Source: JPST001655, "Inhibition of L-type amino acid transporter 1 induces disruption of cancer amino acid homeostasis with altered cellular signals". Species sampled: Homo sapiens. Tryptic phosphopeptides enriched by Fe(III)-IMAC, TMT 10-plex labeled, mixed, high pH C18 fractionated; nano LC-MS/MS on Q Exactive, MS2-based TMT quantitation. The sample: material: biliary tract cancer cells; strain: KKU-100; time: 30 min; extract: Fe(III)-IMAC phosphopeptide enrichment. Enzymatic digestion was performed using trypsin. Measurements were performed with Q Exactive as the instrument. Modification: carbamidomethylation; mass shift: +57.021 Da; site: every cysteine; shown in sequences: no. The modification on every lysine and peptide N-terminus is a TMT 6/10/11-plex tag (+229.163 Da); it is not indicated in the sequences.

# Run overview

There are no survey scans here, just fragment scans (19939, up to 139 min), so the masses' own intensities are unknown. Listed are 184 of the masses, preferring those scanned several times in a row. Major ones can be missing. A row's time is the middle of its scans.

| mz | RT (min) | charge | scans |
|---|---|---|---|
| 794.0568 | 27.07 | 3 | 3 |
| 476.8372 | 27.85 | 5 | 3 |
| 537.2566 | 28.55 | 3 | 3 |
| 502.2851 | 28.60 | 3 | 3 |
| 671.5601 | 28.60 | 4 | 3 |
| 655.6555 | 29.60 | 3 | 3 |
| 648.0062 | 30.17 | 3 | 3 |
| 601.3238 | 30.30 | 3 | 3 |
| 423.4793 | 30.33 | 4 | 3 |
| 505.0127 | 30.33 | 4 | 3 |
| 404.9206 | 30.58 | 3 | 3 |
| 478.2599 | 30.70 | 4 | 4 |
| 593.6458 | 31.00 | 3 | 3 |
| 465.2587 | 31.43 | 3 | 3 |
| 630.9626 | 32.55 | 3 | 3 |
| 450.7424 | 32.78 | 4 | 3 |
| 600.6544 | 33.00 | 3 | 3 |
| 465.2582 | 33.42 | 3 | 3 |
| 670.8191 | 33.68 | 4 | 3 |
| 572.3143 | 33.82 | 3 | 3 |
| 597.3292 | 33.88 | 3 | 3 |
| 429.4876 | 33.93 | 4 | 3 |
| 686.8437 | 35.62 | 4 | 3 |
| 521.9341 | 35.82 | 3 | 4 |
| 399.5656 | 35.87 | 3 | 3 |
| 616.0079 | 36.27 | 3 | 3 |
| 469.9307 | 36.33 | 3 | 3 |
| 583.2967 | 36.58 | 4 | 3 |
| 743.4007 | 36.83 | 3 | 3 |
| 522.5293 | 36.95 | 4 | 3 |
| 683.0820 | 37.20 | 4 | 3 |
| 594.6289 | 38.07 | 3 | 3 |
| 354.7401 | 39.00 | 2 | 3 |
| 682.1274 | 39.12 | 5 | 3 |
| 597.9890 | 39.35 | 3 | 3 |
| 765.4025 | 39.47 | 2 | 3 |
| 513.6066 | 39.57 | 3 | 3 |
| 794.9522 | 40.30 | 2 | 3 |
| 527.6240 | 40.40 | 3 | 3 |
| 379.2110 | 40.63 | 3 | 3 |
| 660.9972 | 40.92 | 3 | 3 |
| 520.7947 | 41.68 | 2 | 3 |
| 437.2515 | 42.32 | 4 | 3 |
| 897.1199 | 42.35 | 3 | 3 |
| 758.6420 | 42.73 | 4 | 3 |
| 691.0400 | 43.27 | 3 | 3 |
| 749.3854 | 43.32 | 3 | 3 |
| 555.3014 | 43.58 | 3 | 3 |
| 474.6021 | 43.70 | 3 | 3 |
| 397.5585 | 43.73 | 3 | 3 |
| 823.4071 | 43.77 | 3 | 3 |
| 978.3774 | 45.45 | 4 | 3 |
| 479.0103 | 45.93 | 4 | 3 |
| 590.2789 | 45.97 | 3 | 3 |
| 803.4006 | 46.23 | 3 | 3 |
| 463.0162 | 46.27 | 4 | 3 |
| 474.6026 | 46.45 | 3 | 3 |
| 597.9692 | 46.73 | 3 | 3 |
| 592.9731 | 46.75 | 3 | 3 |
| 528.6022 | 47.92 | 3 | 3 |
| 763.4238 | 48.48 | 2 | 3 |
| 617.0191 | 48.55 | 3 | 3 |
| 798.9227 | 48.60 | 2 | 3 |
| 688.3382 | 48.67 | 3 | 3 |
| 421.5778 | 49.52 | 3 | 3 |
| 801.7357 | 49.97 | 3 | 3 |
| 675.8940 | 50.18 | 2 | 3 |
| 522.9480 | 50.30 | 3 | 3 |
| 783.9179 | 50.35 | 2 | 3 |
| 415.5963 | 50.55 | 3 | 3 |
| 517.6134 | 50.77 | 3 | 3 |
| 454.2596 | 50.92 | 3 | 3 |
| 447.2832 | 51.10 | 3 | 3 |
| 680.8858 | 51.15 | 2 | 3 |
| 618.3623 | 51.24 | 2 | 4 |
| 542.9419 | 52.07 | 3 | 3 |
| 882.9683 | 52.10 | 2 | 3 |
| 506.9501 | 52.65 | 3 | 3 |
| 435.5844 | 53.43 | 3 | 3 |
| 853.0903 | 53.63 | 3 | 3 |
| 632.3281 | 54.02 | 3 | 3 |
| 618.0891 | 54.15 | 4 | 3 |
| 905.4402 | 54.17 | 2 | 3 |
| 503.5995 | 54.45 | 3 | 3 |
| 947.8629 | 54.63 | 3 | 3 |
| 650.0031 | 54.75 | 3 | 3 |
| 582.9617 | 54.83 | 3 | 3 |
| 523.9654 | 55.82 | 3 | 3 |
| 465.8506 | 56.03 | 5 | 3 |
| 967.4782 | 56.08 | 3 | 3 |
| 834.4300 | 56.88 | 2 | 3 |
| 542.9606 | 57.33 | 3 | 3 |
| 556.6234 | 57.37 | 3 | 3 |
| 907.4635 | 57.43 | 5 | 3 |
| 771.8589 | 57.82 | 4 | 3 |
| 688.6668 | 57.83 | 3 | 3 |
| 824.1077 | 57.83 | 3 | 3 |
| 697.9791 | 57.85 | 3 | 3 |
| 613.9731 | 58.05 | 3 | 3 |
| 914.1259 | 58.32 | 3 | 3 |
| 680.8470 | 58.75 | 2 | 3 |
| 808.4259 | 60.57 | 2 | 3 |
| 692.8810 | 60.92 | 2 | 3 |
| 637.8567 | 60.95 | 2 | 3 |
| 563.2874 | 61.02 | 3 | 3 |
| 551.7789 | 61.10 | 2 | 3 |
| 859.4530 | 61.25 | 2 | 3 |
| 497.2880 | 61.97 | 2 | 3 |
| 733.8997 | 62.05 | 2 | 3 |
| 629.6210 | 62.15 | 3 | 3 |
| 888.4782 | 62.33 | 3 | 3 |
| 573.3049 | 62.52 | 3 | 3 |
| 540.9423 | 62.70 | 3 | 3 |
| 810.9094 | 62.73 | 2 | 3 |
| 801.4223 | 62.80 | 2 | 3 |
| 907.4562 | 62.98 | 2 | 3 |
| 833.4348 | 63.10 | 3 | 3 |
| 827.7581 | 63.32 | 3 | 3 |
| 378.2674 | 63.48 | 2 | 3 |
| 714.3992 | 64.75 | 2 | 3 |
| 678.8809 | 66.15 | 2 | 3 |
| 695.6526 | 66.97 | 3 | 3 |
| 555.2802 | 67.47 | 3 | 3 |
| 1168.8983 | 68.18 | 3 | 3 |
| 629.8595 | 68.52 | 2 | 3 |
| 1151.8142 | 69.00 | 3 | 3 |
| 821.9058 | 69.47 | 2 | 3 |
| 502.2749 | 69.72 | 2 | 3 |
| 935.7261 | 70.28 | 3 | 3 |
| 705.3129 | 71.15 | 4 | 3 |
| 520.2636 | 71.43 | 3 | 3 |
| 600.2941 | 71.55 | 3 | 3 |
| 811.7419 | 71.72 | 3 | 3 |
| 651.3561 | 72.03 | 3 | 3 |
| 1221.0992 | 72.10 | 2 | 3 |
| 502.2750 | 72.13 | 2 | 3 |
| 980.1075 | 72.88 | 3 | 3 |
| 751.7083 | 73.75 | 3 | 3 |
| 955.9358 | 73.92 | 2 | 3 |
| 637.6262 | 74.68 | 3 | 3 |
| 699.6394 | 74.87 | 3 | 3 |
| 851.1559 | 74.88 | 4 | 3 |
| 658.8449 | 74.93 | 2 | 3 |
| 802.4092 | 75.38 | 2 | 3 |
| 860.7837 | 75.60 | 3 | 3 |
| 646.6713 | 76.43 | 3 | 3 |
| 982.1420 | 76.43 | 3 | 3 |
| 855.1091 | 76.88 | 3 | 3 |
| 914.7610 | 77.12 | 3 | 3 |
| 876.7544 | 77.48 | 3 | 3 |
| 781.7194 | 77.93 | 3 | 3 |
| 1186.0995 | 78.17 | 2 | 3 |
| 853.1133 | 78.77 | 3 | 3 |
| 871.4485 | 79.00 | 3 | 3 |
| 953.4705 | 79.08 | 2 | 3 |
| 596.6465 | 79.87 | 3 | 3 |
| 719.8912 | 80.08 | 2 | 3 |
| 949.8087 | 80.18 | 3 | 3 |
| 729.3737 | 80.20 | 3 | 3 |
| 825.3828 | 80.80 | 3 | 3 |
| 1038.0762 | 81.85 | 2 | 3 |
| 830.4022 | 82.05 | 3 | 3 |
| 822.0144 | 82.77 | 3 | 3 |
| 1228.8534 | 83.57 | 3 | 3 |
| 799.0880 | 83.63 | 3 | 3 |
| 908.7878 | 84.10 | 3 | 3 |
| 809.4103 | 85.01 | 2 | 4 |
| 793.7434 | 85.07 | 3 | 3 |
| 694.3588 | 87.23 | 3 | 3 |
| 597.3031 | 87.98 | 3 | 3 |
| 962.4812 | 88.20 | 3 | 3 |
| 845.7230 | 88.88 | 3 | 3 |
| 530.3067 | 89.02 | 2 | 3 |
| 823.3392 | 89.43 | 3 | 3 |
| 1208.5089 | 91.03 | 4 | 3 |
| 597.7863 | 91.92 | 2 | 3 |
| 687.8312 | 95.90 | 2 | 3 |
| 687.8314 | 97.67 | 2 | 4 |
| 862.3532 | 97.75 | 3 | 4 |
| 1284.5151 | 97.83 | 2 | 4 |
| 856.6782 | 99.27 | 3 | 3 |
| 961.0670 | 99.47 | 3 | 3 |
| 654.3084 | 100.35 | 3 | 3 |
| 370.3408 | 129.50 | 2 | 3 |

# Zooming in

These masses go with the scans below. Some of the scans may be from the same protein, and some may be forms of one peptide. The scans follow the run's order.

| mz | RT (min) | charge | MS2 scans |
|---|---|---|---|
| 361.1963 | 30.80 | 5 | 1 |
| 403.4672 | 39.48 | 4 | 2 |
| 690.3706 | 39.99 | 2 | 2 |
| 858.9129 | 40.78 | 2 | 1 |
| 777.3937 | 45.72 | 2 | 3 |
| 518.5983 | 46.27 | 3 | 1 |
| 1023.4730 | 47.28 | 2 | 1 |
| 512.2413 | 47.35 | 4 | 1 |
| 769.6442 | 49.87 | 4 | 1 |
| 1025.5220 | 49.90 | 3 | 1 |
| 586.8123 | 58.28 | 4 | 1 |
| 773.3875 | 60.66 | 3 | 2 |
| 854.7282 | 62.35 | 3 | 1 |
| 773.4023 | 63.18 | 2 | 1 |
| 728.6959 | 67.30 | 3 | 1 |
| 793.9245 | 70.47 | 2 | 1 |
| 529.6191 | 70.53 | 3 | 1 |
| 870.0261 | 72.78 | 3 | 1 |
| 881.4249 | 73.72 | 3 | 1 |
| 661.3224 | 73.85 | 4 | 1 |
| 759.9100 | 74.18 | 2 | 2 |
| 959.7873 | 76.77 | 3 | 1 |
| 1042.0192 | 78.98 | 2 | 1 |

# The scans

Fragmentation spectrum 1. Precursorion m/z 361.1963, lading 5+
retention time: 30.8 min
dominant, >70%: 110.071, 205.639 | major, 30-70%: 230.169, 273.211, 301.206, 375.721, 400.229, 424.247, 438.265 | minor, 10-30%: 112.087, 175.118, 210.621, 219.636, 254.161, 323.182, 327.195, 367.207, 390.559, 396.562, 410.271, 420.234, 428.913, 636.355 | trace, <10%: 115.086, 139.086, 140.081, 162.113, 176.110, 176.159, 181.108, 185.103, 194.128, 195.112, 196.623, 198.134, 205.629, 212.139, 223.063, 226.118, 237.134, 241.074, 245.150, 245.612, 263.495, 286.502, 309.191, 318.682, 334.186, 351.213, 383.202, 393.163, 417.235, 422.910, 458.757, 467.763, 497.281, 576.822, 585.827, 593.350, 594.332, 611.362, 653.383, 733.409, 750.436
Annotation: 175.118 y1, 400.229 y3, 653.383 y5, 327.195 y5 2+, 750.436 y6, 375.721 y6 2+, 424.247 y7 2+, 301.206 b1, 438.265 b2, 219.636 b2 2+, 263.495 b5 3+, 383.202 y3-NH3, 636.355 y5-NH3, 318.682 y5-NH3 2+, 733.409 y6-NH3, 367.207 y6-NH3 2+, 458.757 y8-H3PO4 2+, 273.211 a1, 410.271 a2, 195.112 PP internal, 226.118 PQ internal, 254.161 PR internal, 351.213 PPR internal, 110.071 imm H, 112.087 imm R-NH3, 230.169 whole tag
Candidates:
- AHPPRS[+79.9663]PPPRPQR 0.99
Source protein: Leucine-rich repeat and fibronectin type-III domain-containing protein 4 (LRFN4, Q6PJG9)

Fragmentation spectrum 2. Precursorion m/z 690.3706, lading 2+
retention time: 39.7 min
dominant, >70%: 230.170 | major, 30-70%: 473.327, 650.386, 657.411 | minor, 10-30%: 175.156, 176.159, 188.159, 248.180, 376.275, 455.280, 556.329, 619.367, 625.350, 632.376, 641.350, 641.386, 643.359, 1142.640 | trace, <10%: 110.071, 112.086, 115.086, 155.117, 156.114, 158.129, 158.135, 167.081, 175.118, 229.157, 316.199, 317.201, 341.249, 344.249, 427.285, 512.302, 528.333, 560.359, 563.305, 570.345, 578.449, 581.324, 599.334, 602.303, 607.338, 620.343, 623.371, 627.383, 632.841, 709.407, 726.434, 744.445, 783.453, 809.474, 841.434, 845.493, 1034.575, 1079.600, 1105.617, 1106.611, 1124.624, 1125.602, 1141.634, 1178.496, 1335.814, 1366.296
Annotation: 376.275 y1, 473.327 y2, 560.359 y3, 657.411 y4, 455.280 b2, 556.329 b3, 726.434 y5-H3PO4, 625.350 b4-H3PO4, 427.285 a2, 528.333 a3, 641.386 precursor-H3PO4 2+, 230.170 whole tag
Candidates:
- PQTS[+79.9663]PSPK 0.98
Source protein: Adenylyl cyclase-associated protein 1 (CAP1, Q01518)

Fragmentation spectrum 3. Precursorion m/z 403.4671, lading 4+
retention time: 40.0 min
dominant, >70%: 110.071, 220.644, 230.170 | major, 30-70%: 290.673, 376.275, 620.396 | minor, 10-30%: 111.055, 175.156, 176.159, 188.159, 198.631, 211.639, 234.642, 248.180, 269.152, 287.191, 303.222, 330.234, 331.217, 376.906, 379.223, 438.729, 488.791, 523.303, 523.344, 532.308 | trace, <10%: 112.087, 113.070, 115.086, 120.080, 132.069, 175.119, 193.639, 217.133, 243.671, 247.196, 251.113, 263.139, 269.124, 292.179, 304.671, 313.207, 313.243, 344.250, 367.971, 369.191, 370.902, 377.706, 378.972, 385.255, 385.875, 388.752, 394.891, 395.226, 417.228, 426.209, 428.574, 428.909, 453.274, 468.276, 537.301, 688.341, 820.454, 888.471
Annotation: 376.275 y1, 523.344 y2, 620.396 y3, 388.752 y4 2+, 453.274 y5 2+, 488.791 y6 2+, 331.217 b1, 468.276 b2, 234.642 b2 2+, 523.303 y7-H3PO4 2+, 537.301 b3-H3PO4, 269.152 b3-H3PO4 2+, 304.671 b4-H3PO4 2+, 369.191 b5-H3PO4 2+, 303.222 a1, 378.972 precursor-H3PO4 4+, 110.071 imm H, 112.087 imm R-NH3, 120.080 imm F, 230.170 whole tag, 379.223 precursor-H3PO4 4+ isotope
Candidates:
- THS[+79.9663]AERPFK 0.98
Source protein: Zinc finger protein 319 (ZNF319, Q9P2F9)

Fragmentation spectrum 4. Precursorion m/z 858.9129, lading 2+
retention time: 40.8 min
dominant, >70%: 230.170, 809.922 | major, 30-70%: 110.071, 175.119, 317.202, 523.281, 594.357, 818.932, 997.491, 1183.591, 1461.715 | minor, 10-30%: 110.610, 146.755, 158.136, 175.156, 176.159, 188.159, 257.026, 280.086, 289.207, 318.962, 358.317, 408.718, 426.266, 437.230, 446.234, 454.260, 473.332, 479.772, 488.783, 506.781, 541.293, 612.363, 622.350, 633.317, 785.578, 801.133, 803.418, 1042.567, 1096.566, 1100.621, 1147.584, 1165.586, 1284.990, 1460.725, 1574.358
Annotation: 175.119 y1, 633.317 y6, 803.418 y8, 997.491 y10, 1096.566 y11, 317.202 b1, 454.260 b2, 1165.586 y12-H3PO4, 523.281 b3-H3PO4, 622.350 b4-H3PO4, 437.230 b7-H3PO4 2+, 289.207 a1, 426.266 a2, 809.922 precursor-H3PO4 2+, 110.071 imm H, 230.170 whole tag
Candidates:
- SHS[+79.9663]VHGGLLGAGCR 0.99
Source protein: Leucine-rich repeat and fibronectin type-III domain-containing protein 4 (LRFN4, Q6PJG9)

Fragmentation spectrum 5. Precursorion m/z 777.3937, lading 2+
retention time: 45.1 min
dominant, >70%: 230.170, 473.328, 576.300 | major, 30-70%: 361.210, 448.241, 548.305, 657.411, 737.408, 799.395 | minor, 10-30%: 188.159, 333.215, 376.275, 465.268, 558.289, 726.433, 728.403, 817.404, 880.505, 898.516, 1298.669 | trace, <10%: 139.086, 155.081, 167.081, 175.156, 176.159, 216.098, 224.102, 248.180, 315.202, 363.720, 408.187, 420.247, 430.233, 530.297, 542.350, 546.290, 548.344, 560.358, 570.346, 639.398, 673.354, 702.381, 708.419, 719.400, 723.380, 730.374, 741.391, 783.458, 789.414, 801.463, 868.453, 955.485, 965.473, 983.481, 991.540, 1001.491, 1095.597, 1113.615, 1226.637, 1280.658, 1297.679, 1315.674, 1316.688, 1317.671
Annotation: 376.275 y1, 473.328 y2, 560.358 y3, 657.411 y4, 361.210 b1, 448.241 b2, 576.300 b3, 673.354 b4, 730.374 b5, 542.350 y3-H2O, 639.398 y4-H2O, 726.433 y5-H3PO4, 363.720 y5-H3PO4 2+, 783.458 y6-H3PO4, 880.505 y7-H3PO4, 1095.597 y9-H3PO4, 430.233 b2-H2O, 558.289 b3-H2O, 799.395 b6-H3PO4, 983.481 b8-H3PO4, 333.215 a1, 420.247 a2, 548.305 a3, 702.381 a5, 728.403 precursor-H3PO4 2+, 155.081 PG internal, 216.098 SQ internal, 230.170 whole tag
Candidates:
- MSQPGS[+79.9663]PSPK 0.98
Source protein: Chromodomain-helicase-DNA-binding protein 4 (CHD4, Q14839)

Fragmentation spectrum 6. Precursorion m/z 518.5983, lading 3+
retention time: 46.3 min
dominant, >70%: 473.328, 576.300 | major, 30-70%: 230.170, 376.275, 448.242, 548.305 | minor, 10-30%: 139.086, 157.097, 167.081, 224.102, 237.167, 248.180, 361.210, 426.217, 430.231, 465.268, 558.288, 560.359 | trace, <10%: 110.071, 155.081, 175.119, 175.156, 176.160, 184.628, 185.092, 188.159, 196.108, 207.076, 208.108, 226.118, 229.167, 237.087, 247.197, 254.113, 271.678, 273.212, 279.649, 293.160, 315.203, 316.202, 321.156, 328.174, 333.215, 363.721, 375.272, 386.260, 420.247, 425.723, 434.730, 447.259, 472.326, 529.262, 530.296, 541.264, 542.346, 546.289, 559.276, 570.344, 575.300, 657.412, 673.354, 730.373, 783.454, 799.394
Same neutral mass as scan 5, in a different charge state. Recurring here: that scan's b2, b3, b4, b5, y1, y2, y3 and y4.
Annotation: 376.275 y1, 473.328 y2, 237.167 y2 2+, 560.359 y3, 657.412 y4, 361.210 b1, 448.242 b2, 576.300 b3, 673.354 b4, 730.373 b5, 542.346 y3-H2O, 271.678 y3-H2O 2+, 363.721 y5-H3PO4 2+, 783.454 y6-H3PO4, 430.231 b2-H2O, 558.288 b3-H2O, 559.276 b3-NH3, 799.394 b6-H3PO4, 333.215 a1, 420.247 a2, 548.305 a3, 155.081 PG internal, 157.097 PS-CO internal, 167.081 PS-H2O internal, 185.092 PS internal, 226.118 QP internal, 230.170 whole tag
Candidates:
- MSQPGS[+79.9663]PSPK 0.99
Source protein: Chromodomain-helicase-DNA-binding protein 4 (CHD4, Q14839)

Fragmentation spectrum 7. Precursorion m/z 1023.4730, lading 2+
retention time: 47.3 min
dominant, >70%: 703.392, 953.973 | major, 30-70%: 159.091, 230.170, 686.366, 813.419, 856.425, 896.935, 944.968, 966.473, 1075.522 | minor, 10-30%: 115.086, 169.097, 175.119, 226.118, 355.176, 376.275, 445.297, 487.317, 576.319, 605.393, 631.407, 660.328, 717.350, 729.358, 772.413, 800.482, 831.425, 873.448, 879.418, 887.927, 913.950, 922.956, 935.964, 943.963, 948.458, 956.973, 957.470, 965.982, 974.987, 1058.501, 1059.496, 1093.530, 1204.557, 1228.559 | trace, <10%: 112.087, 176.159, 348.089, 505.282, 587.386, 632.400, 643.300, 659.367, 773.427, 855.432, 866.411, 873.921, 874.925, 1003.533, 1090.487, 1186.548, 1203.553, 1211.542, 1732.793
Annotation: 175.119 y1, 660.328 y5, 873.448 y7, 487.317 b2, 703.392 b4, 643.300 y5-NH3, 856.425 y7-NH3, 686.366 b4-NH3, 772.413 b5-H2O, 1075.522 b8-H3PO4, 355.176 PAW internal, 112.087 imm R-NH3, 159.091 imm W, 230.170 whole tag
Candidates:
- TRTDSTS[+79.9663]DGRPAWMR 0.80
Source protein: Cytoplasmic dynein 1 heavy chain 1 (DYNC1H1, Q14204), if the peptide is right

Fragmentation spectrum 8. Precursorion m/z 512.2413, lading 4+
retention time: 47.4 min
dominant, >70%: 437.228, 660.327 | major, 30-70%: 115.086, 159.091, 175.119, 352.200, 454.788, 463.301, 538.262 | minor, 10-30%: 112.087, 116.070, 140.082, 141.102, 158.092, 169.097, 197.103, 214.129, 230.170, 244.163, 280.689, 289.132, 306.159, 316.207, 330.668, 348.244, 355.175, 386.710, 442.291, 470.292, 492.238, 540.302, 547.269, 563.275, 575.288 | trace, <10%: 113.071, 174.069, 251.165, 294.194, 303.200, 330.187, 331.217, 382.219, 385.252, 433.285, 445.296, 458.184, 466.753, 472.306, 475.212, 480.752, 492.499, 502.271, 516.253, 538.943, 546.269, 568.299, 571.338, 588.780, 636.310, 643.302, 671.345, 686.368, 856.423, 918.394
Annotation: 175.119 y1, 306.159 y2, 492.238 y3, 563.275 y4, 660.327 y5, 330.668 y5 2+, 437.228 y7 2+, 538.262 y9 2+, 588.780 y10 2+, 331.217 b1, 244.163 b2 2+, 352.200 b4 2+, 158.092 y1-NH3, 289.132 y2-NH3, 475.212 y3-NH3, 643.302 y5-NH3, 856.423 y7-NH3, 470.292 b2-NH3, 571.338 b3-NH3, 686.368 b4-NH3, 386.710 b5-H3PO4 2+, 480.752 b7-H3PO4 2+, 141.102 PA-CO internal, 169.097 PA internal, 214.129 GR internal, 355.175 PAW internal, 382.219 GRPA internal, 112.087 imm R-NH3, 159.091 imm W, 230.170 whole tag
Candidates:
- TRTDS[+79.9663]TSDGRPAWMR 0.85
- TRTDSTS[+79.9663]DGRPAWMR 0.05
Source protein: Cytoplasmic dynein 1 heavy chain 1 (DYNC1H1, Q14204)

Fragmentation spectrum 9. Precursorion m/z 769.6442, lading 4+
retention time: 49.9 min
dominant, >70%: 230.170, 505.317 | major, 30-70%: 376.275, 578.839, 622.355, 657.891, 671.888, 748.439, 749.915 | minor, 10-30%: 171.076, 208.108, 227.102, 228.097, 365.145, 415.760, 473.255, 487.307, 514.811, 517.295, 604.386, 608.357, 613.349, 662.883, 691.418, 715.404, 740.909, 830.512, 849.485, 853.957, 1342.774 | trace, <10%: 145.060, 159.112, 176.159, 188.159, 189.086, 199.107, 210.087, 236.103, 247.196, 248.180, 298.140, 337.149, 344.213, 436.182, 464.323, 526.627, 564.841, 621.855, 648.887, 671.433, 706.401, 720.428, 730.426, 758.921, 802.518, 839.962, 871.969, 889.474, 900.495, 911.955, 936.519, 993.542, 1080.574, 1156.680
Annotation: 376.275 y1, 505.317 y2, 604.386 y3, 691.418 y4, 748.439 y5, 849.485 y6, 936.519 y7, 993.542 y8, 1080.574 y9, 344.213 b1, 473.255 b2, 830.512 b3, 415.760 b3 2+, 514.811 b5 2+, 1156.680 b6, 578.839 b6 2+, 622.355 b7 2+, 1342.774 b8, 671.888 b8 2+, 715.404 b9 2+, 911.955 b12 2+, 487.307 y2-H2O, 730.426 y5-H2O, 613.349 b7-H2O 2+, 662.883 b8-H2O 2+, 706.401 b9-H2O 2+, 749.915 b10-H3PO4 2+, 802.518 a3, 145.060 SG internal, 171.076 TS-H2O internal, 189.086 TS internal, 199.107 PT internal, 227.102 PE internal, 298.140 PEA internal, 230.170 whole tag
Candidates:
- NEKPTQSVSS[+79.9663]PEATSGSTGSVEK with an M+1 precursor 0.75
- NEKPTQSVSSPEAT[+79.9663]SGSTGSVEK with an M+1 precursor 0.10
- NEKPTQSVS[+79.9663]SPEATSGSTGSVEK with an M+1 precursor 0.05
Source protein: Histone-lysine N-methyltransferase NSD3 (NSD3, Q9BZ95)

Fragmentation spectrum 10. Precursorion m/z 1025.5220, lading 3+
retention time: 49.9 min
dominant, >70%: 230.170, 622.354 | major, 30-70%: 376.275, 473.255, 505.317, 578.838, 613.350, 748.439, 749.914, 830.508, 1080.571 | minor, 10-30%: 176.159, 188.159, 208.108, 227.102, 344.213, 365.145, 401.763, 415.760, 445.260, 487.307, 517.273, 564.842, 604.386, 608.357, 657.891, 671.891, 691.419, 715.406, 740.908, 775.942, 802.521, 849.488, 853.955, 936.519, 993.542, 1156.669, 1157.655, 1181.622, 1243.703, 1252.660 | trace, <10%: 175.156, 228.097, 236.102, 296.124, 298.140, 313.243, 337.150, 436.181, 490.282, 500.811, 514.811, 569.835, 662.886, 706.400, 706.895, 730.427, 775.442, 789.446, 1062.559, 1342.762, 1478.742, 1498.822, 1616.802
Annotation: 376.275 y1, 505.317 y2, 604.386 y3, 691.419 y4, 748.439 y5, 849.488 y6, 936.519 y7, 993.542 y8, 1080.571 y9, 1181.622 y10, 1252.660 y11, 1478.742 y13, 344.213 b1, 473.255 b2, 830.508 b3, 415.760 b3 2+, 514.811 b5 2+, 1156.669 b6, 578.838 b6 2+, 1243.703 b7, 622.354 b7 2+, 1342.762 b8, 671.891 b8 2+, 715.406 b9 2+, 487.307 y2-H2O, 730.427 y5-H2O, 1062.559 y9-H2O, 569.835 b6-H2O 2+, 613.350 b7-H2O 2+, 662.886 b8-H2O 2+, 706.400 b9-H2O 2+, 706.895 b9-NH3 2+, 1498.822 b10-H3PO4, 749.914 b10-H3PO4 2+, 445.260 a2, 802.521 a3, 227.102 PE internal, 298.140 PEA internal, 230.170 whole tag
Candidates:
- NEKPTQSVSS[+79.9663]PEATSGSTGSVEK 0.80
- NEKPTQSVS[+79.9663]SPEATSGSTGSVEK 0.15
Source protein: Histone-lysine N-methyltransferase NSD3 (NSD3, Q9BZ95)

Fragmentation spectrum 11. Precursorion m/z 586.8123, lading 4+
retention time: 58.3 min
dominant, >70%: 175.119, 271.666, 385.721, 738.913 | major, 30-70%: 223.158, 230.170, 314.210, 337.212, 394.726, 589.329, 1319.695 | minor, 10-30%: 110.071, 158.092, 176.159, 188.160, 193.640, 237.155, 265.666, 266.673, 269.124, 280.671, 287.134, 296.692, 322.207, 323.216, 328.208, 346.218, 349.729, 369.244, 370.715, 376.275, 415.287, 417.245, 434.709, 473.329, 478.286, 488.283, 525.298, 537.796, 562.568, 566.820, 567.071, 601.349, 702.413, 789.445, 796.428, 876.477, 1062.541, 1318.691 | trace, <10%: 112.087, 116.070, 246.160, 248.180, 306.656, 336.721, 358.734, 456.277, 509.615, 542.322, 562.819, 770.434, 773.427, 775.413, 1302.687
Annotation: 175.119 y1, 417.245 y3, 488.283 y4, 589.329 y5, 702.413 y6, 789.445 y7, 876.477 y8, 1062.541 y10, 738.913 y12 2+, 796.428 y13 2+, 193.640 b1 2+, 237.155 b2 2+, 434.709 b5 2+, 158.092 y1-NH3, 287.134 y2-NH3, 456.277 b2-NH3, 542.322 b3-H3PO4, 271.666 b3-H3PO4 2+, 328.208 b4-H3PO4 2+, 770.434 b5-H3PO4, 385.721 b5-H3PO4 2+, 415.287 GK internal, 601.349 GKGE internal, 112.087 imm R-NH3, 230.170 whole tag
Candidates:
- RSS[+79.9663]LN[+0.9840]GKGESSLTALER 0.90
Source protein: Cell division cycle-associated protein 2 (CDCA2, Q69YH5)

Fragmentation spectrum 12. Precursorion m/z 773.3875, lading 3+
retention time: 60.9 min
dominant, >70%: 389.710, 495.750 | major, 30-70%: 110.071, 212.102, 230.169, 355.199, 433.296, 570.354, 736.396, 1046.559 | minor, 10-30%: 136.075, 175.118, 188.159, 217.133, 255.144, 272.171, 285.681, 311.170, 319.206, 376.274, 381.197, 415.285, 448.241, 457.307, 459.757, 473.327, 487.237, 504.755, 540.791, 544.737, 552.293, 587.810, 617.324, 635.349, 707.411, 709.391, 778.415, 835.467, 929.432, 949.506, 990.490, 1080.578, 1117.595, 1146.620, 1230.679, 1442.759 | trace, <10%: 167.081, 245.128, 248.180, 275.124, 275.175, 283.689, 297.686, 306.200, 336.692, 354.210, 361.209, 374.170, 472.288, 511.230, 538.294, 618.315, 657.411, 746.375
Annotation: 175.118 y1, 272.171 y2, 472.288 y4, 635.349 y5, 736.396 y6, 835.467 y7, 949.506 y8, 1046.559 y9, 1117.595 y10, 1230.679 y11, 1442.759 y13, 457.307 b2, 297.686 b3 2+, 709.391 b4, 355.199 b4 2+, 544.737 b7 2+, 255.144 y2-NH3, 778.415 b5-H3PO4, 389.710 b5-H3PO4 2+, 990.490 b7-H3PO4, 495.750 b7-H3PO4 2+, 552.293 b8-H3PO4 2+, 587.810 b9-H3PO4 2+, 212.102 PN internal, 311.170 PNV internal, 110.071 imm H, 136.075 imm Y, 230.169 whole tag
Candidates:
- ARHDS[+79.9663]PDLAPNVTYSLPR 0.99
Source protein: BUD13 homolog (BUD13, Q9BRD0)

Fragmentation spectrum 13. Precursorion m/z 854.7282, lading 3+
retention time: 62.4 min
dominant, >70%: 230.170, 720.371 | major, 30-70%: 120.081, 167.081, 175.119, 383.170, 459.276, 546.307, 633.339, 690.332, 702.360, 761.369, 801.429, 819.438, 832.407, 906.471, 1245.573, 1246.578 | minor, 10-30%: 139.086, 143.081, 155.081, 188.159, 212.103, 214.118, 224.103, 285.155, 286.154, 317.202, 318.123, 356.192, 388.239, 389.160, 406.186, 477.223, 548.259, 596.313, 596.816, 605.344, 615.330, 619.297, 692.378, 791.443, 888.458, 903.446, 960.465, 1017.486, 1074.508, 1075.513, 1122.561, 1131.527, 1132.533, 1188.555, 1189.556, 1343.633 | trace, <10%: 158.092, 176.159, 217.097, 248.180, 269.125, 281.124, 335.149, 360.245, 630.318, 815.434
Annotation: 175.119 y1, 335.149 y2, 406.186 y3, 477.223 y4, 548.259 y5, 619.297 y6, 690.332 y7, 761.369 y8, 832.407 y9, 903.446 y10, 960.465 y11, 1017.486 y12, 1074.508 y13, 1131.527 y14, 1188.555 y15, 1245.573 y16, 317.202 b1, 388.239 b2, 459.276 b3, 546.307 b4, 633.339 b5, 720.371 b6, 819.438 b7, 906.471 b8, 158.092 y1-NH3, 318.123 y2-NH3, 389.160 y3-NH3, 615.330 b5-H2O, 702.360 b6-H2O, 801.429 b7-H2O, 888.458 b8-H2O, 1122.561 b10-H3PO4, 360.245 a2, 605.344 a5, 692.378 a6, 791.443 a7, 143.081 AA internal, 155.081 PG internal, 212.103 PGG internal, 214.118 AAA internal, 269.125 PGGG internal, 285.155 AAAA internal, 120.081 imm F, 230.170 whole tag, 1075.513 y13 isotope, 1132.533 y14 isotope, 1189.556 y15 isotope, 1246.578 y16 isotope
Candidates:
- SAASSSVSFS[+79.9663]PGGGGGGAAAAAAAACR 0.98
Source protein: Myb/SANT-like DNA-binding domain-containing protein 2 (MSANTD2, Q6P1R3)

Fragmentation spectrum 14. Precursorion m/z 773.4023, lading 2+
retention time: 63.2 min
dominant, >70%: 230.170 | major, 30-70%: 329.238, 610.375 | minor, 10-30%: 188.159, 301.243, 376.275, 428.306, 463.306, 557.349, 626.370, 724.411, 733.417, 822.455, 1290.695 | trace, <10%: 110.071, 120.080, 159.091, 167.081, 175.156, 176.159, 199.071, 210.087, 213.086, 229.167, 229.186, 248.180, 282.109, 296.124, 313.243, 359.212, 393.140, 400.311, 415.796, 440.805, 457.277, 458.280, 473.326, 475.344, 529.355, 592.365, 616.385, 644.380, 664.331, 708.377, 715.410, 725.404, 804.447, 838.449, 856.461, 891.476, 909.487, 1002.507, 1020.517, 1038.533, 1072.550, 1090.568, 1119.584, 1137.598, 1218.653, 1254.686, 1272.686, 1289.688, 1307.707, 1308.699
Annotation: 376.275 y1, 463.306 y2, 610.375 y3, 725.404 y4, 822.455 y5, 329.238 b1, 428.306 b2, 557.349 b3, 592.365 y3-H2O, 708.377 y4-NH3, 804.447 y5-H2O, 891.476 y6-H3PO4, 1020.517 y7-H3PO4, 1119.584 y8-H3PO4, 626.370 b4-H3PO4, 838.449 b6-H3PO4, 1072.550 b8-H3PO4, 301.243 a1, 400.311 a2, 529.355 a3, 724.411 precursor-H3PO4 2+, 213.086 PD internal, 120.080 imm F, 230.170 whole tag
Candidates:
- VVES[+79.9663]PDFSK 0.99
Source protein: SEC23-interacting protein (SEC23IP, Q9Y6Y8)

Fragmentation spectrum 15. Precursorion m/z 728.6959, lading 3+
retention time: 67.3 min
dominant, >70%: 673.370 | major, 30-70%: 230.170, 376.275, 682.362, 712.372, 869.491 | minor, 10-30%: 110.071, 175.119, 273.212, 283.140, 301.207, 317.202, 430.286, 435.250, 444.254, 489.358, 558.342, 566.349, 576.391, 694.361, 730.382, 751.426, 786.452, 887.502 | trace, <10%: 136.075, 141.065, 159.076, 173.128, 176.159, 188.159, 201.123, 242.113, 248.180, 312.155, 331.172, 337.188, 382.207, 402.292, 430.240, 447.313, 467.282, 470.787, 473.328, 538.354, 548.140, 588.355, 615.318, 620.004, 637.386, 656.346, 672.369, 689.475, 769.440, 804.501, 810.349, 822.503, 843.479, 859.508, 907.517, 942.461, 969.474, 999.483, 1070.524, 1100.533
Annotation: 175.119 y1, 810.349 y7, 317.202 b1, 430.286 b2, 558.342 b3, 673.370 b4, 786.452 b5, 887.502 b6, 331.172 y3-H3PO4, 430.240 y4-H3PO4, 615.318 y6-H3PO4, 712.372 y7-H3PO4, 942.461 y9-H3PO4, 999.483 y10-H3PO4, 1100.533 y11-H3PO4, 656.346 b4-NH3, 869.491 b6-H2O, 402.292 a2, 859.508 a6, 141.065 TG-H2O internal, 159.076 TG internal, 173.128 TV-CO internal, 201.123 TV internal, 283.140 PGQ internal, 382.207 PGQV internal, 230.170 whole tag
Candidates:
- SIQDLTVTGTEPGQVSS[+79.9663]R 0.50
- SIQDLTVTGTEPGQVS[+79.9663]SR 0.50
Source protein: Mitogen-activated protein kinase kinase kinase 7 (MAP3K7, O43318)

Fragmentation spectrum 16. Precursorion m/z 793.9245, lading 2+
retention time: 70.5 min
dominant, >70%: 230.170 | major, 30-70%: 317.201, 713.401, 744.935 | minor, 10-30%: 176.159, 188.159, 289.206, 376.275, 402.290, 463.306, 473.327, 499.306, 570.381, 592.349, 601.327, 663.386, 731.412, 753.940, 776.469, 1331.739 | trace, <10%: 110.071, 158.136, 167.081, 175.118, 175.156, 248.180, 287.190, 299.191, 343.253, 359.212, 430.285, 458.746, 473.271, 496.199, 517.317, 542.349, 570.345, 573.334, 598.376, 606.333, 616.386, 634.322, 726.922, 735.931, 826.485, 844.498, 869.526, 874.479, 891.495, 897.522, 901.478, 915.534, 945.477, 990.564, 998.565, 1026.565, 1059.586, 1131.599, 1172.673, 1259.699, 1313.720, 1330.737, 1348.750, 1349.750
Annotation: 376.275 y1, 463.306 y2, 592.349 y3, 663.386 y4, 776.469 y5, 891.495 y6, 990.564 y7, 317.201 b1, 430.285 b2, 1059.586 y8-H3PO4, 1172.673 y9-H3PO4, 499.306 b3-H3PO4, 598.376 b4-H3PO4, 713.401 b5-H3PO4, 826.485 b6-H3PO4, 897.522 b7-H3PO4, 1026.565 b8-H3PO4, 289.206 a1, 402.290 a2, 744.935 precursor-H3PO4 2+, 230.170 whole tag
Candidates:
- SIS[+79.9663]VDLAESK 0.99
Source protein: Kinetochore-associated protein DSN1 homolog (DSN1, Q9H410)

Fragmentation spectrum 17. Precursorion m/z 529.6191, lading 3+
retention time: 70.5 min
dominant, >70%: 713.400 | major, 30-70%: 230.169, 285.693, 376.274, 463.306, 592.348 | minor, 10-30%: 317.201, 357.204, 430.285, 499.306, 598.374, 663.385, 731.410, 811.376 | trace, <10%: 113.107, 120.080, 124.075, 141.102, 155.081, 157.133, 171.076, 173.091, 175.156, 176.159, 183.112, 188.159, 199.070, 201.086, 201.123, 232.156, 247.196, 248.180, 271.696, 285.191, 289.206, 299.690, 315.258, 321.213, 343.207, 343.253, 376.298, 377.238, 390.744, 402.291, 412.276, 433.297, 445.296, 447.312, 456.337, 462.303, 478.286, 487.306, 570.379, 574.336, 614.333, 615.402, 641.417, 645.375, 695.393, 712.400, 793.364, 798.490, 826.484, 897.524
The same neutral mass as scan 16, at another charge and at about the same time. Shared peaks include that scan's b1, b2, y1, y2, y3 and y4.
Annotation: 376.274 y1, 463.306 y2, 232.156 y2 2+, 592.348 y3, 663.385 y4, 317.201 b1, 430.285 b2, 811.376 b5, 445.296 y2-H2O, 574.336 y3-H2O, 645.375 y4-H2O, 412.276 b2-H2O, 499.306 b3-H3PO4, 598.374 b4-H3PO4, 713.400 b5-H3PO4, 793.364 b5-H2O, 826.484 b6-H3PO4, 897.524 b7-H3PO4, 289.206 a1, 402.291 a2, 173.091 AE-CO internal, 201.086 AE internal, 230.169 whole tag
Candidates:
- SIS[+79.9663]VDLAESK 0.99
Source protein: Kinetochore-associated protein DSN1 homolog (DSN1, Q9H410)

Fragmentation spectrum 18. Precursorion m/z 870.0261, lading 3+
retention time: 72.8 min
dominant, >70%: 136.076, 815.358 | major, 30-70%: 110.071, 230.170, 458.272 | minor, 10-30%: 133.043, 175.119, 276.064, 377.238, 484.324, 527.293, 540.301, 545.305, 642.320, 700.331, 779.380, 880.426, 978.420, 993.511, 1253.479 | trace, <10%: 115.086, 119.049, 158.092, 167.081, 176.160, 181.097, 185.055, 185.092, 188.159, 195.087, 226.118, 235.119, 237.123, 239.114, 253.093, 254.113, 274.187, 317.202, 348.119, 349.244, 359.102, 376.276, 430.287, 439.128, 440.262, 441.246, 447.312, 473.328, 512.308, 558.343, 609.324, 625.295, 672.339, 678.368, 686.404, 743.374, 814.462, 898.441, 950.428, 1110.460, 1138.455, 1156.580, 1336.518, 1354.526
Annotation: 175.119 y1, 274.187 y2, 458.272 y4, 377.238 b1, 540.301 b2, 700.331 b3, 815.358 b4, 978.420 b5, 1138.455 b6, 1253.479 b7, 1354.526 b8, 158.092 y1-NH3, 440.262 y4-H2O, 441.246 y4-NH3, 527.293 y5-H3PO4, 642.320 y6-H3PO4, 779.380 y7-H3PO4, 880.426 y8-H3PO4, 993.511 y9-H3PO4, 1156.580 y10-H3PO4, 1336.518 b8-H2O, 349.244 a1, 512.308 a2, 672.339 a3, 950.428 a5, 1110.460 a6, 167.081 PS-H2O internal, 185.092 PS internal, 239.114 TH internal, 253.093 HD internal, 276.064 CD internal, 439.128 YCD internal, 110.071 imm H, 133.043 imm C(cam), 136.076 imm Y, 230.170 whole tag
Candidates:
- FYCDYCDTYLTHDS[+79.9663]PSVR 0.99
Source protein: U1 small nuclear ribonucleoprotein C (SNRPC, P09234)

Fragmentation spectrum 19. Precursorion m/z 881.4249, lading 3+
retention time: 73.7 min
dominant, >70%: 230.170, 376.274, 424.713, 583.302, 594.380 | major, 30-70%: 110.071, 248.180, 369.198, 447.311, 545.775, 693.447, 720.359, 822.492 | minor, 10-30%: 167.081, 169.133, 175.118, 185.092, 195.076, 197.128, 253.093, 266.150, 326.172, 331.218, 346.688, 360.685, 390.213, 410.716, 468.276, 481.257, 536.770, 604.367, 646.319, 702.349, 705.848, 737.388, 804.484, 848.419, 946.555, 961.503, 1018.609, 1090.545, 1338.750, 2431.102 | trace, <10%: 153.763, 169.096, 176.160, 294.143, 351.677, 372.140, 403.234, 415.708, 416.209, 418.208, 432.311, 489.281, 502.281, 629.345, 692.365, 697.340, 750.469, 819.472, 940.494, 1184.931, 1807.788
Annotation: 376.274 y1, 447.311 y2, 594.380 y3, 693.447 y4, 822.492 y5, 1018.609 y7, 331.218 b1, 468.276 b2, 583.302 b3, 720.359 b4, 360.685 b4 2+, 848.419 b5, 424.713 b5 2+, 961.503 b6, 481.257 b6 2+, 1090.545 b7, 545.775 b7 2+, 804.484 y5-H2O, 403.234 y5-NH3 2+, 702.349 b4-H2O, 351.677 b4-H2O 2+, 415.708 b5-H2O 2+, 536.770 b7-H2O 2+, 692.365 a4, 169.133 PV-CO internal, 197.128 PV internal, 253.093 HD internal, 326.172 PVE internal, 110.071 imm H, 230.170 whole tag
Candidates:
- THDHQLESS[+79.9663]LS[+79.9663]PVEVFAK 0.45
- THDHQLES[+79.9663]SLS[+79.9663]PVEVFAK 0.40
- THDHQLES[+79.9663]S[+79.9663]LSPVEVFAK 0.15
Source protein: Kinetochore-associated protein DSN1 homolog (DSN1, Q9H410)

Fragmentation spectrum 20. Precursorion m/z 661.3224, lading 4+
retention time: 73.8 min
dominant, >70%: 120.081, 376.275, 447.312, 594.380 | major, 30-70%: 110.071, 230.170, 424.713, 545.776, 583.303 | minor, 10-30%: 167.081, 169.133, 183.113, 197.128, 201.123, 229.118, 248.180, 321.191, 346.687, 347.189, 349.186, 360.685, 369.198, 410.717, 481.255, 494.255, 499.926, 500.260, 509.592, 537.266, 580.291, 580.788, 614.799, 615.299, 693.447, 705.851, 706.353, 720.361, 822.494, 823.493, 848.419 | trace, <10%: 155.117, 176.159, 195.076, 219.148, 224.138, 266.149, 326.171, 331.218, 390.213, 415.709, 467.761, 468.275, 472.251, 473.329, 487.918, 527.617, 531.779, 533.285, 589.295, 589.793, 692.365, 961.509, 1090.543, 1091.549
Annotation: 376.275 y1, 447.312 y2, 594.380 y3, 693.447 y4, 822.494 y5, 331.218 b1, 468.275 b2, 583.303 b3, 720.361 b4, 360.685 b4 2+, 848.419 b5, 424.713 b5 2+, 961.509 b6, 481.255 b6 2+, 1090.543 b7, 545.776 b7 2+, 589.295 b8 2+, 415.709 b5-H2O 2+, 472.251 b6-H2O 2+, 537.266 b7-NH3 2+, 580.291 b8-H2O 2+, 692.365 a4, 169.133 PV-CO internal, 197.128 PV internal, 201.123 VE-CO internal, 229.118 VE internal, 326.171 PVE internal, 110.071 imm H, 120.081 imm F, 230.170 whole tag, 589.793 b8 2+ isotope, 1091.549 b7 isotope
Candidates:
- THDHQLESS[+79.9663]LS[+79.9663]PVEVFAK 0.50
- THDHQLES[+79.9663]SLS[+79.9663]PVEVFAK 0.35
- THDHQLES[+79.9663]S[+79.9663]LSPVEVFAK 0.10
Source protein: Kinetochore-associated protein DSN1 homolog (DSN1, Q9H410)

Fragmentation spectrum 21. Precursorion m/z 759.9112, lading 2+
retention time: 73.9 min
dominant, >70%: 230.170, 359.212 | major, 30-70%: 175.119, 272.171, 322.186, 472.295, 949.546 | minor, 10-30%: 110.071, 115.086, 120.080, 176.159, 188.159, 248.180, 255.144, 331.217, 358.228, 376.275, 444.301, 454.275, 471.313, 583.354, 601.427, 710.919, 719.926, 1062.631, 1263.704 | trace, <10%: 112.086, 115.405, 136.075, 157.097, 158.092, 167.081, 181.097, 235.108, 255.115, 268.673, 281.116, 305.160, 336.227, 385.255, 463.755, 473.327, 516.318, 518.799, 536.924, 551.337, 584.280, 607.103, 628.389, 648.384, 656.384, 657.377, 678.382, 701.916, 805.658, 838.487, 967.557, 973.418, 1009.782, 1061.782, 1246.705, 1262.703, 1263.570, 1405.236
Annotation: 175.119 y1, 272.171 y2, 385.255 y3, 583.354 y5, 359.212 b1, 472.295 b2, 656.384 b4, 158.092 y1-NH3, 255.144 y2-NH3, 949.546 y9-H3PO4, 1062.631 y10-H3PO4, 551.337 b3-H2O, 838.487 b6-H3PO4, 331.217 a1, 444.301 a2, 628.389 a4, 710.919 precursor-H3PO4 2+, 112.086 imm R-NH3, 230.170 whole tag
Candidates:
- EIPSLS[+79.9663]PTIPR 0.98
Source protein: Zinc finger protein 777 (ZNF777, Q9ULD5)

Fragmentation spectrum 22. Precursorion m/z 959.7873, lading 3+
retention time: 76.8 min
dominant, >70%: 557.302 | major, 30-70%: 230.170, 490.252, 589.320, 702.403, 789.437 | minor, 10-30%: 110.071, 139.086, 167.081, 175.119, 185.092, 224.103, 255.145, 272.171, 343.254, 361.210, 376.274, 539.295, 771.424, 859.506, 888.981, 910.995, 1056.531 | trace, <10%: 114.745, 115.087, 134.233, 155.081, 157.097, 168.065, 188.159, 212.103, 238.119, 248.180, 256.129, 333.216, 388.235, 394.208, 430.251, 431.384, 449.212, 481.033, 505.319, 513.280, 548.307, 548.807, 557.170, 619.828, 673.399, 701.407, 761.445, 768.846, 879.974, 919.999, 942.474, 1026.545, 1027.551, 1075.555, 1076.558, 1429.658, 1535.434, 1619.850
Annotation: 175.119 y1, 272.171 y2, 557.302 y5, 1056.531 y10, 1429.658 y14, 361.210 b1, 490.252 b2, 589.320 b3, 702.403 b4, 789.437 b5, 255.145 y2-NH3, 539.295 y5-H2O, 771.424 b5-H2O, 1026.545 b8-H3PO4, 333.216 a1, 761.445 a5, 155.081 PG internal, 157.097 SP-CO internal, 167.081 SP-H2O internal, 185.092 SP internal, 212.103 NP internal, 238.119 SPA-H2O internal, 256.129 SPA internal, 230.170 whole tag, 1027.551 b8-H3PO4 isotope
Candidates:
- MEVLSPAS[+79.9663]PGGLSDGNPSLSDPSTPR 0.90
Source protein: Myb/SANT-like DNA-binding domain-containing protein 2 (MSANTD2, Q6P1R3)

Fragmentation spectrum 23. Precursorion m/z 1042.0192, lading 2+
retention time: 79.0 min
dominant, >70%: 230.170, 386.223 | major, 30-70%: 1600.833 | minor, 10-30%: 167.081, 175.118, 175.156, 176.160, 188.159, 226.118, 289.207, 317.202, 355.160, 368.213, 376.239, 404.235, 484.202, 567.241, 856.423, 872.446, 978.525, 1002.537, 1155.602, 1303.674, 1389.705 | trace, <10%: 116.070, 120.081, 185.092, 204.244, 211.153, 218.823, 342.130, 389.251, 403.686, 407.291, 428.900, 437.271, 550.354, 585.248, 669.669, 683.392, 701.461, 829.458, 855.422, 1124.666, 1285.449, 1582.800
Annotation: 175.118 y1, 389.251 y3, 872.446 y7, 1155.602 y10, 1389.705 y12, 317.202 b1, 484.202 b2, 855.422 y7-NH3, 1582.800 y14-NH3, 386.223 b2-H3PO4, 683.392 b5-H3PO4, 289.207 a1, 355.160 PQE internal, 585.248 PQEET internal, 120.081 imm F, 230.170 whole tag
Candidates:
- SS[+79.9663]PLSFPSVPQEETLR 0.95
Source protein: Zinc finger protein 777 (ZNF777, Q9ULD5)

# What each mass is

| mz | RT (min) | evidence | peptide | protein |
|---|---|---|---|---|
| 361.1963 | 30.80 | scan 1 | AHPPRS[+79.9663]PPPRPQR | LRFN4 |
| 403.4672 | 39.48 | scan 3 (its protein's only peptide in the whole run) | THS[+79.9663]AERPFK | ZNF319 (rests on one peptide) |
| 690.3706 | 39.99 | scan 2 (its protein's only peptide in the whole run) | PQTS[+79.9663]PSPK | CAP1 (rests on one peptide) |
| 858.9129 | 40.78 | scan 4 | SHS[+79.9663]VHGGLLGAGCR | LRFN4 |
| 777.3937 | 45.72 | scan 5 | MSQPGS[+79.9663]PSPK | CHD4 |
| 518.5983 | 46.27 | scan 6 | MSQPGS[+79.9663]PSPK | CHD4 |
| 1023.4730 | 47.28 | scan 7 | TRTDSTS[+79.9663]DGRPAWMR (uncertain) | DYNC1H1, if the peptide is right |
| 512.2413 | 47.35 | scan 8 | TRTDS[+79.9663]TSDGRPAWMR (site uncertain) | DYNC1H1 |
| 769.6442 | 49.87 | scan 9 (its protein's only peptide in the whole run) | NEKPTQSVSS[+79.9663]PEATSGSTGSVEK with an M+1 precursor (site uncertain) | NSD3 (rests on one peptide) |
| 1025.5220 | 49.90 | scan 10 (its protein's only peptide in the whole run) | NEKPTQSVSS[+79.9663]PEATSGSTGSVEK (site uncertain) | NSD3 (rests on one peptide) |
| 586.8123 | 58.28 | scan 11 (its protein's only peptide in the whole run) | RSS[+79.9663]LN[+0.9840]GKGESSLTALER | CDCA2 (rests on one peptide) |
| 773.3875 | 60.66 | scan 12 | ARHDS[+79.9663]PDLAPNVTYSLPR | BUD13 |
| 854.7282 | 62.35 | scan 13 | SAASSSVSFS[+79.9663]PGGGGGGAAAAAAAACR | MSANTD2 |
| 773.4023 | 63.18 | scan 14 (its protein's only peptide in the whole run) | VVES[+79.9663]PDFSK | SEC23IP (rests on one peptide) |
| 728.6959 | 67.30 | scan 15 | SIQDLTVTGTEPGQVSS[+79.9663]R (site uncertain) | MAP3K7 |
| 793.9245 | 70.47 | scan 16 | SIS[+79.9663]VDLAESK | DSN1 |
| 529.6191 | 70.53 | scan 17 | SIS[+79.9663]VDLAESK | DSN1 |
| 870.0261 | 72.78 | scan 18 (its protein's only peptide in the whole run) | FYCDYCDTYLTHDS[+79.9663]PSVR | SNRPC (rests on one peptide) |
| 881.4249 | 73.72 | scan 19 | THDHQLESS[+79.9663]LS[+79.9663]PVEVFAK (site uncertain) | DSN1 |
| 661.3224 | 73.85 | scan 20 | THDHQLESS[+79.9663]LS[+79.9663]PVEVFAK (site uncertain) | DSN1 |
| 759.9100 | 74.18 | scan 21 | EIPSLS[+79.9663]PTIPR | ZNF777 |
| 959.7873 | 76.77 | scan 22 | MEVLSPAS[+79.9663]PGGLSDGNPSLSDPSTPR | MSANTD2 |
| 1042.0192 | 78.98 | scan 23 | SS[+79.9663]PLSFPSVPQEETLR | ZNF777 |

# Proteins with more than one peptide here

- Scans 1 and 4: 2 peptides of Leucine-rich repeat and fibronectin type-III domain-containing protein 4 (LRFN4, Q6PJG9). These scans cover residues 570-582 and 608-621 of its 635 residues.
- Scans 13 and 22: 2 peptides of Myb/SANT-like DNA-binding domain-containing protein 2 (MSANTD2, Q6P1R3). These scans cover residues 20-45 and 74-100 of its 559 residues.
- Scans 16, 17, 19 and 20: 2 peptides of Kinetochore-associated protein DSN1 homolog (DSN1, Q9H410). These scans cover residues 20-37 and 123-132 of its 356 residues.
- Scans 21 and 23: 2 peptides of Zinc finger protein 777 (ZNF777, Q9ULD5). These scans cover residues 6-21 and 42-52 of its 831 residues.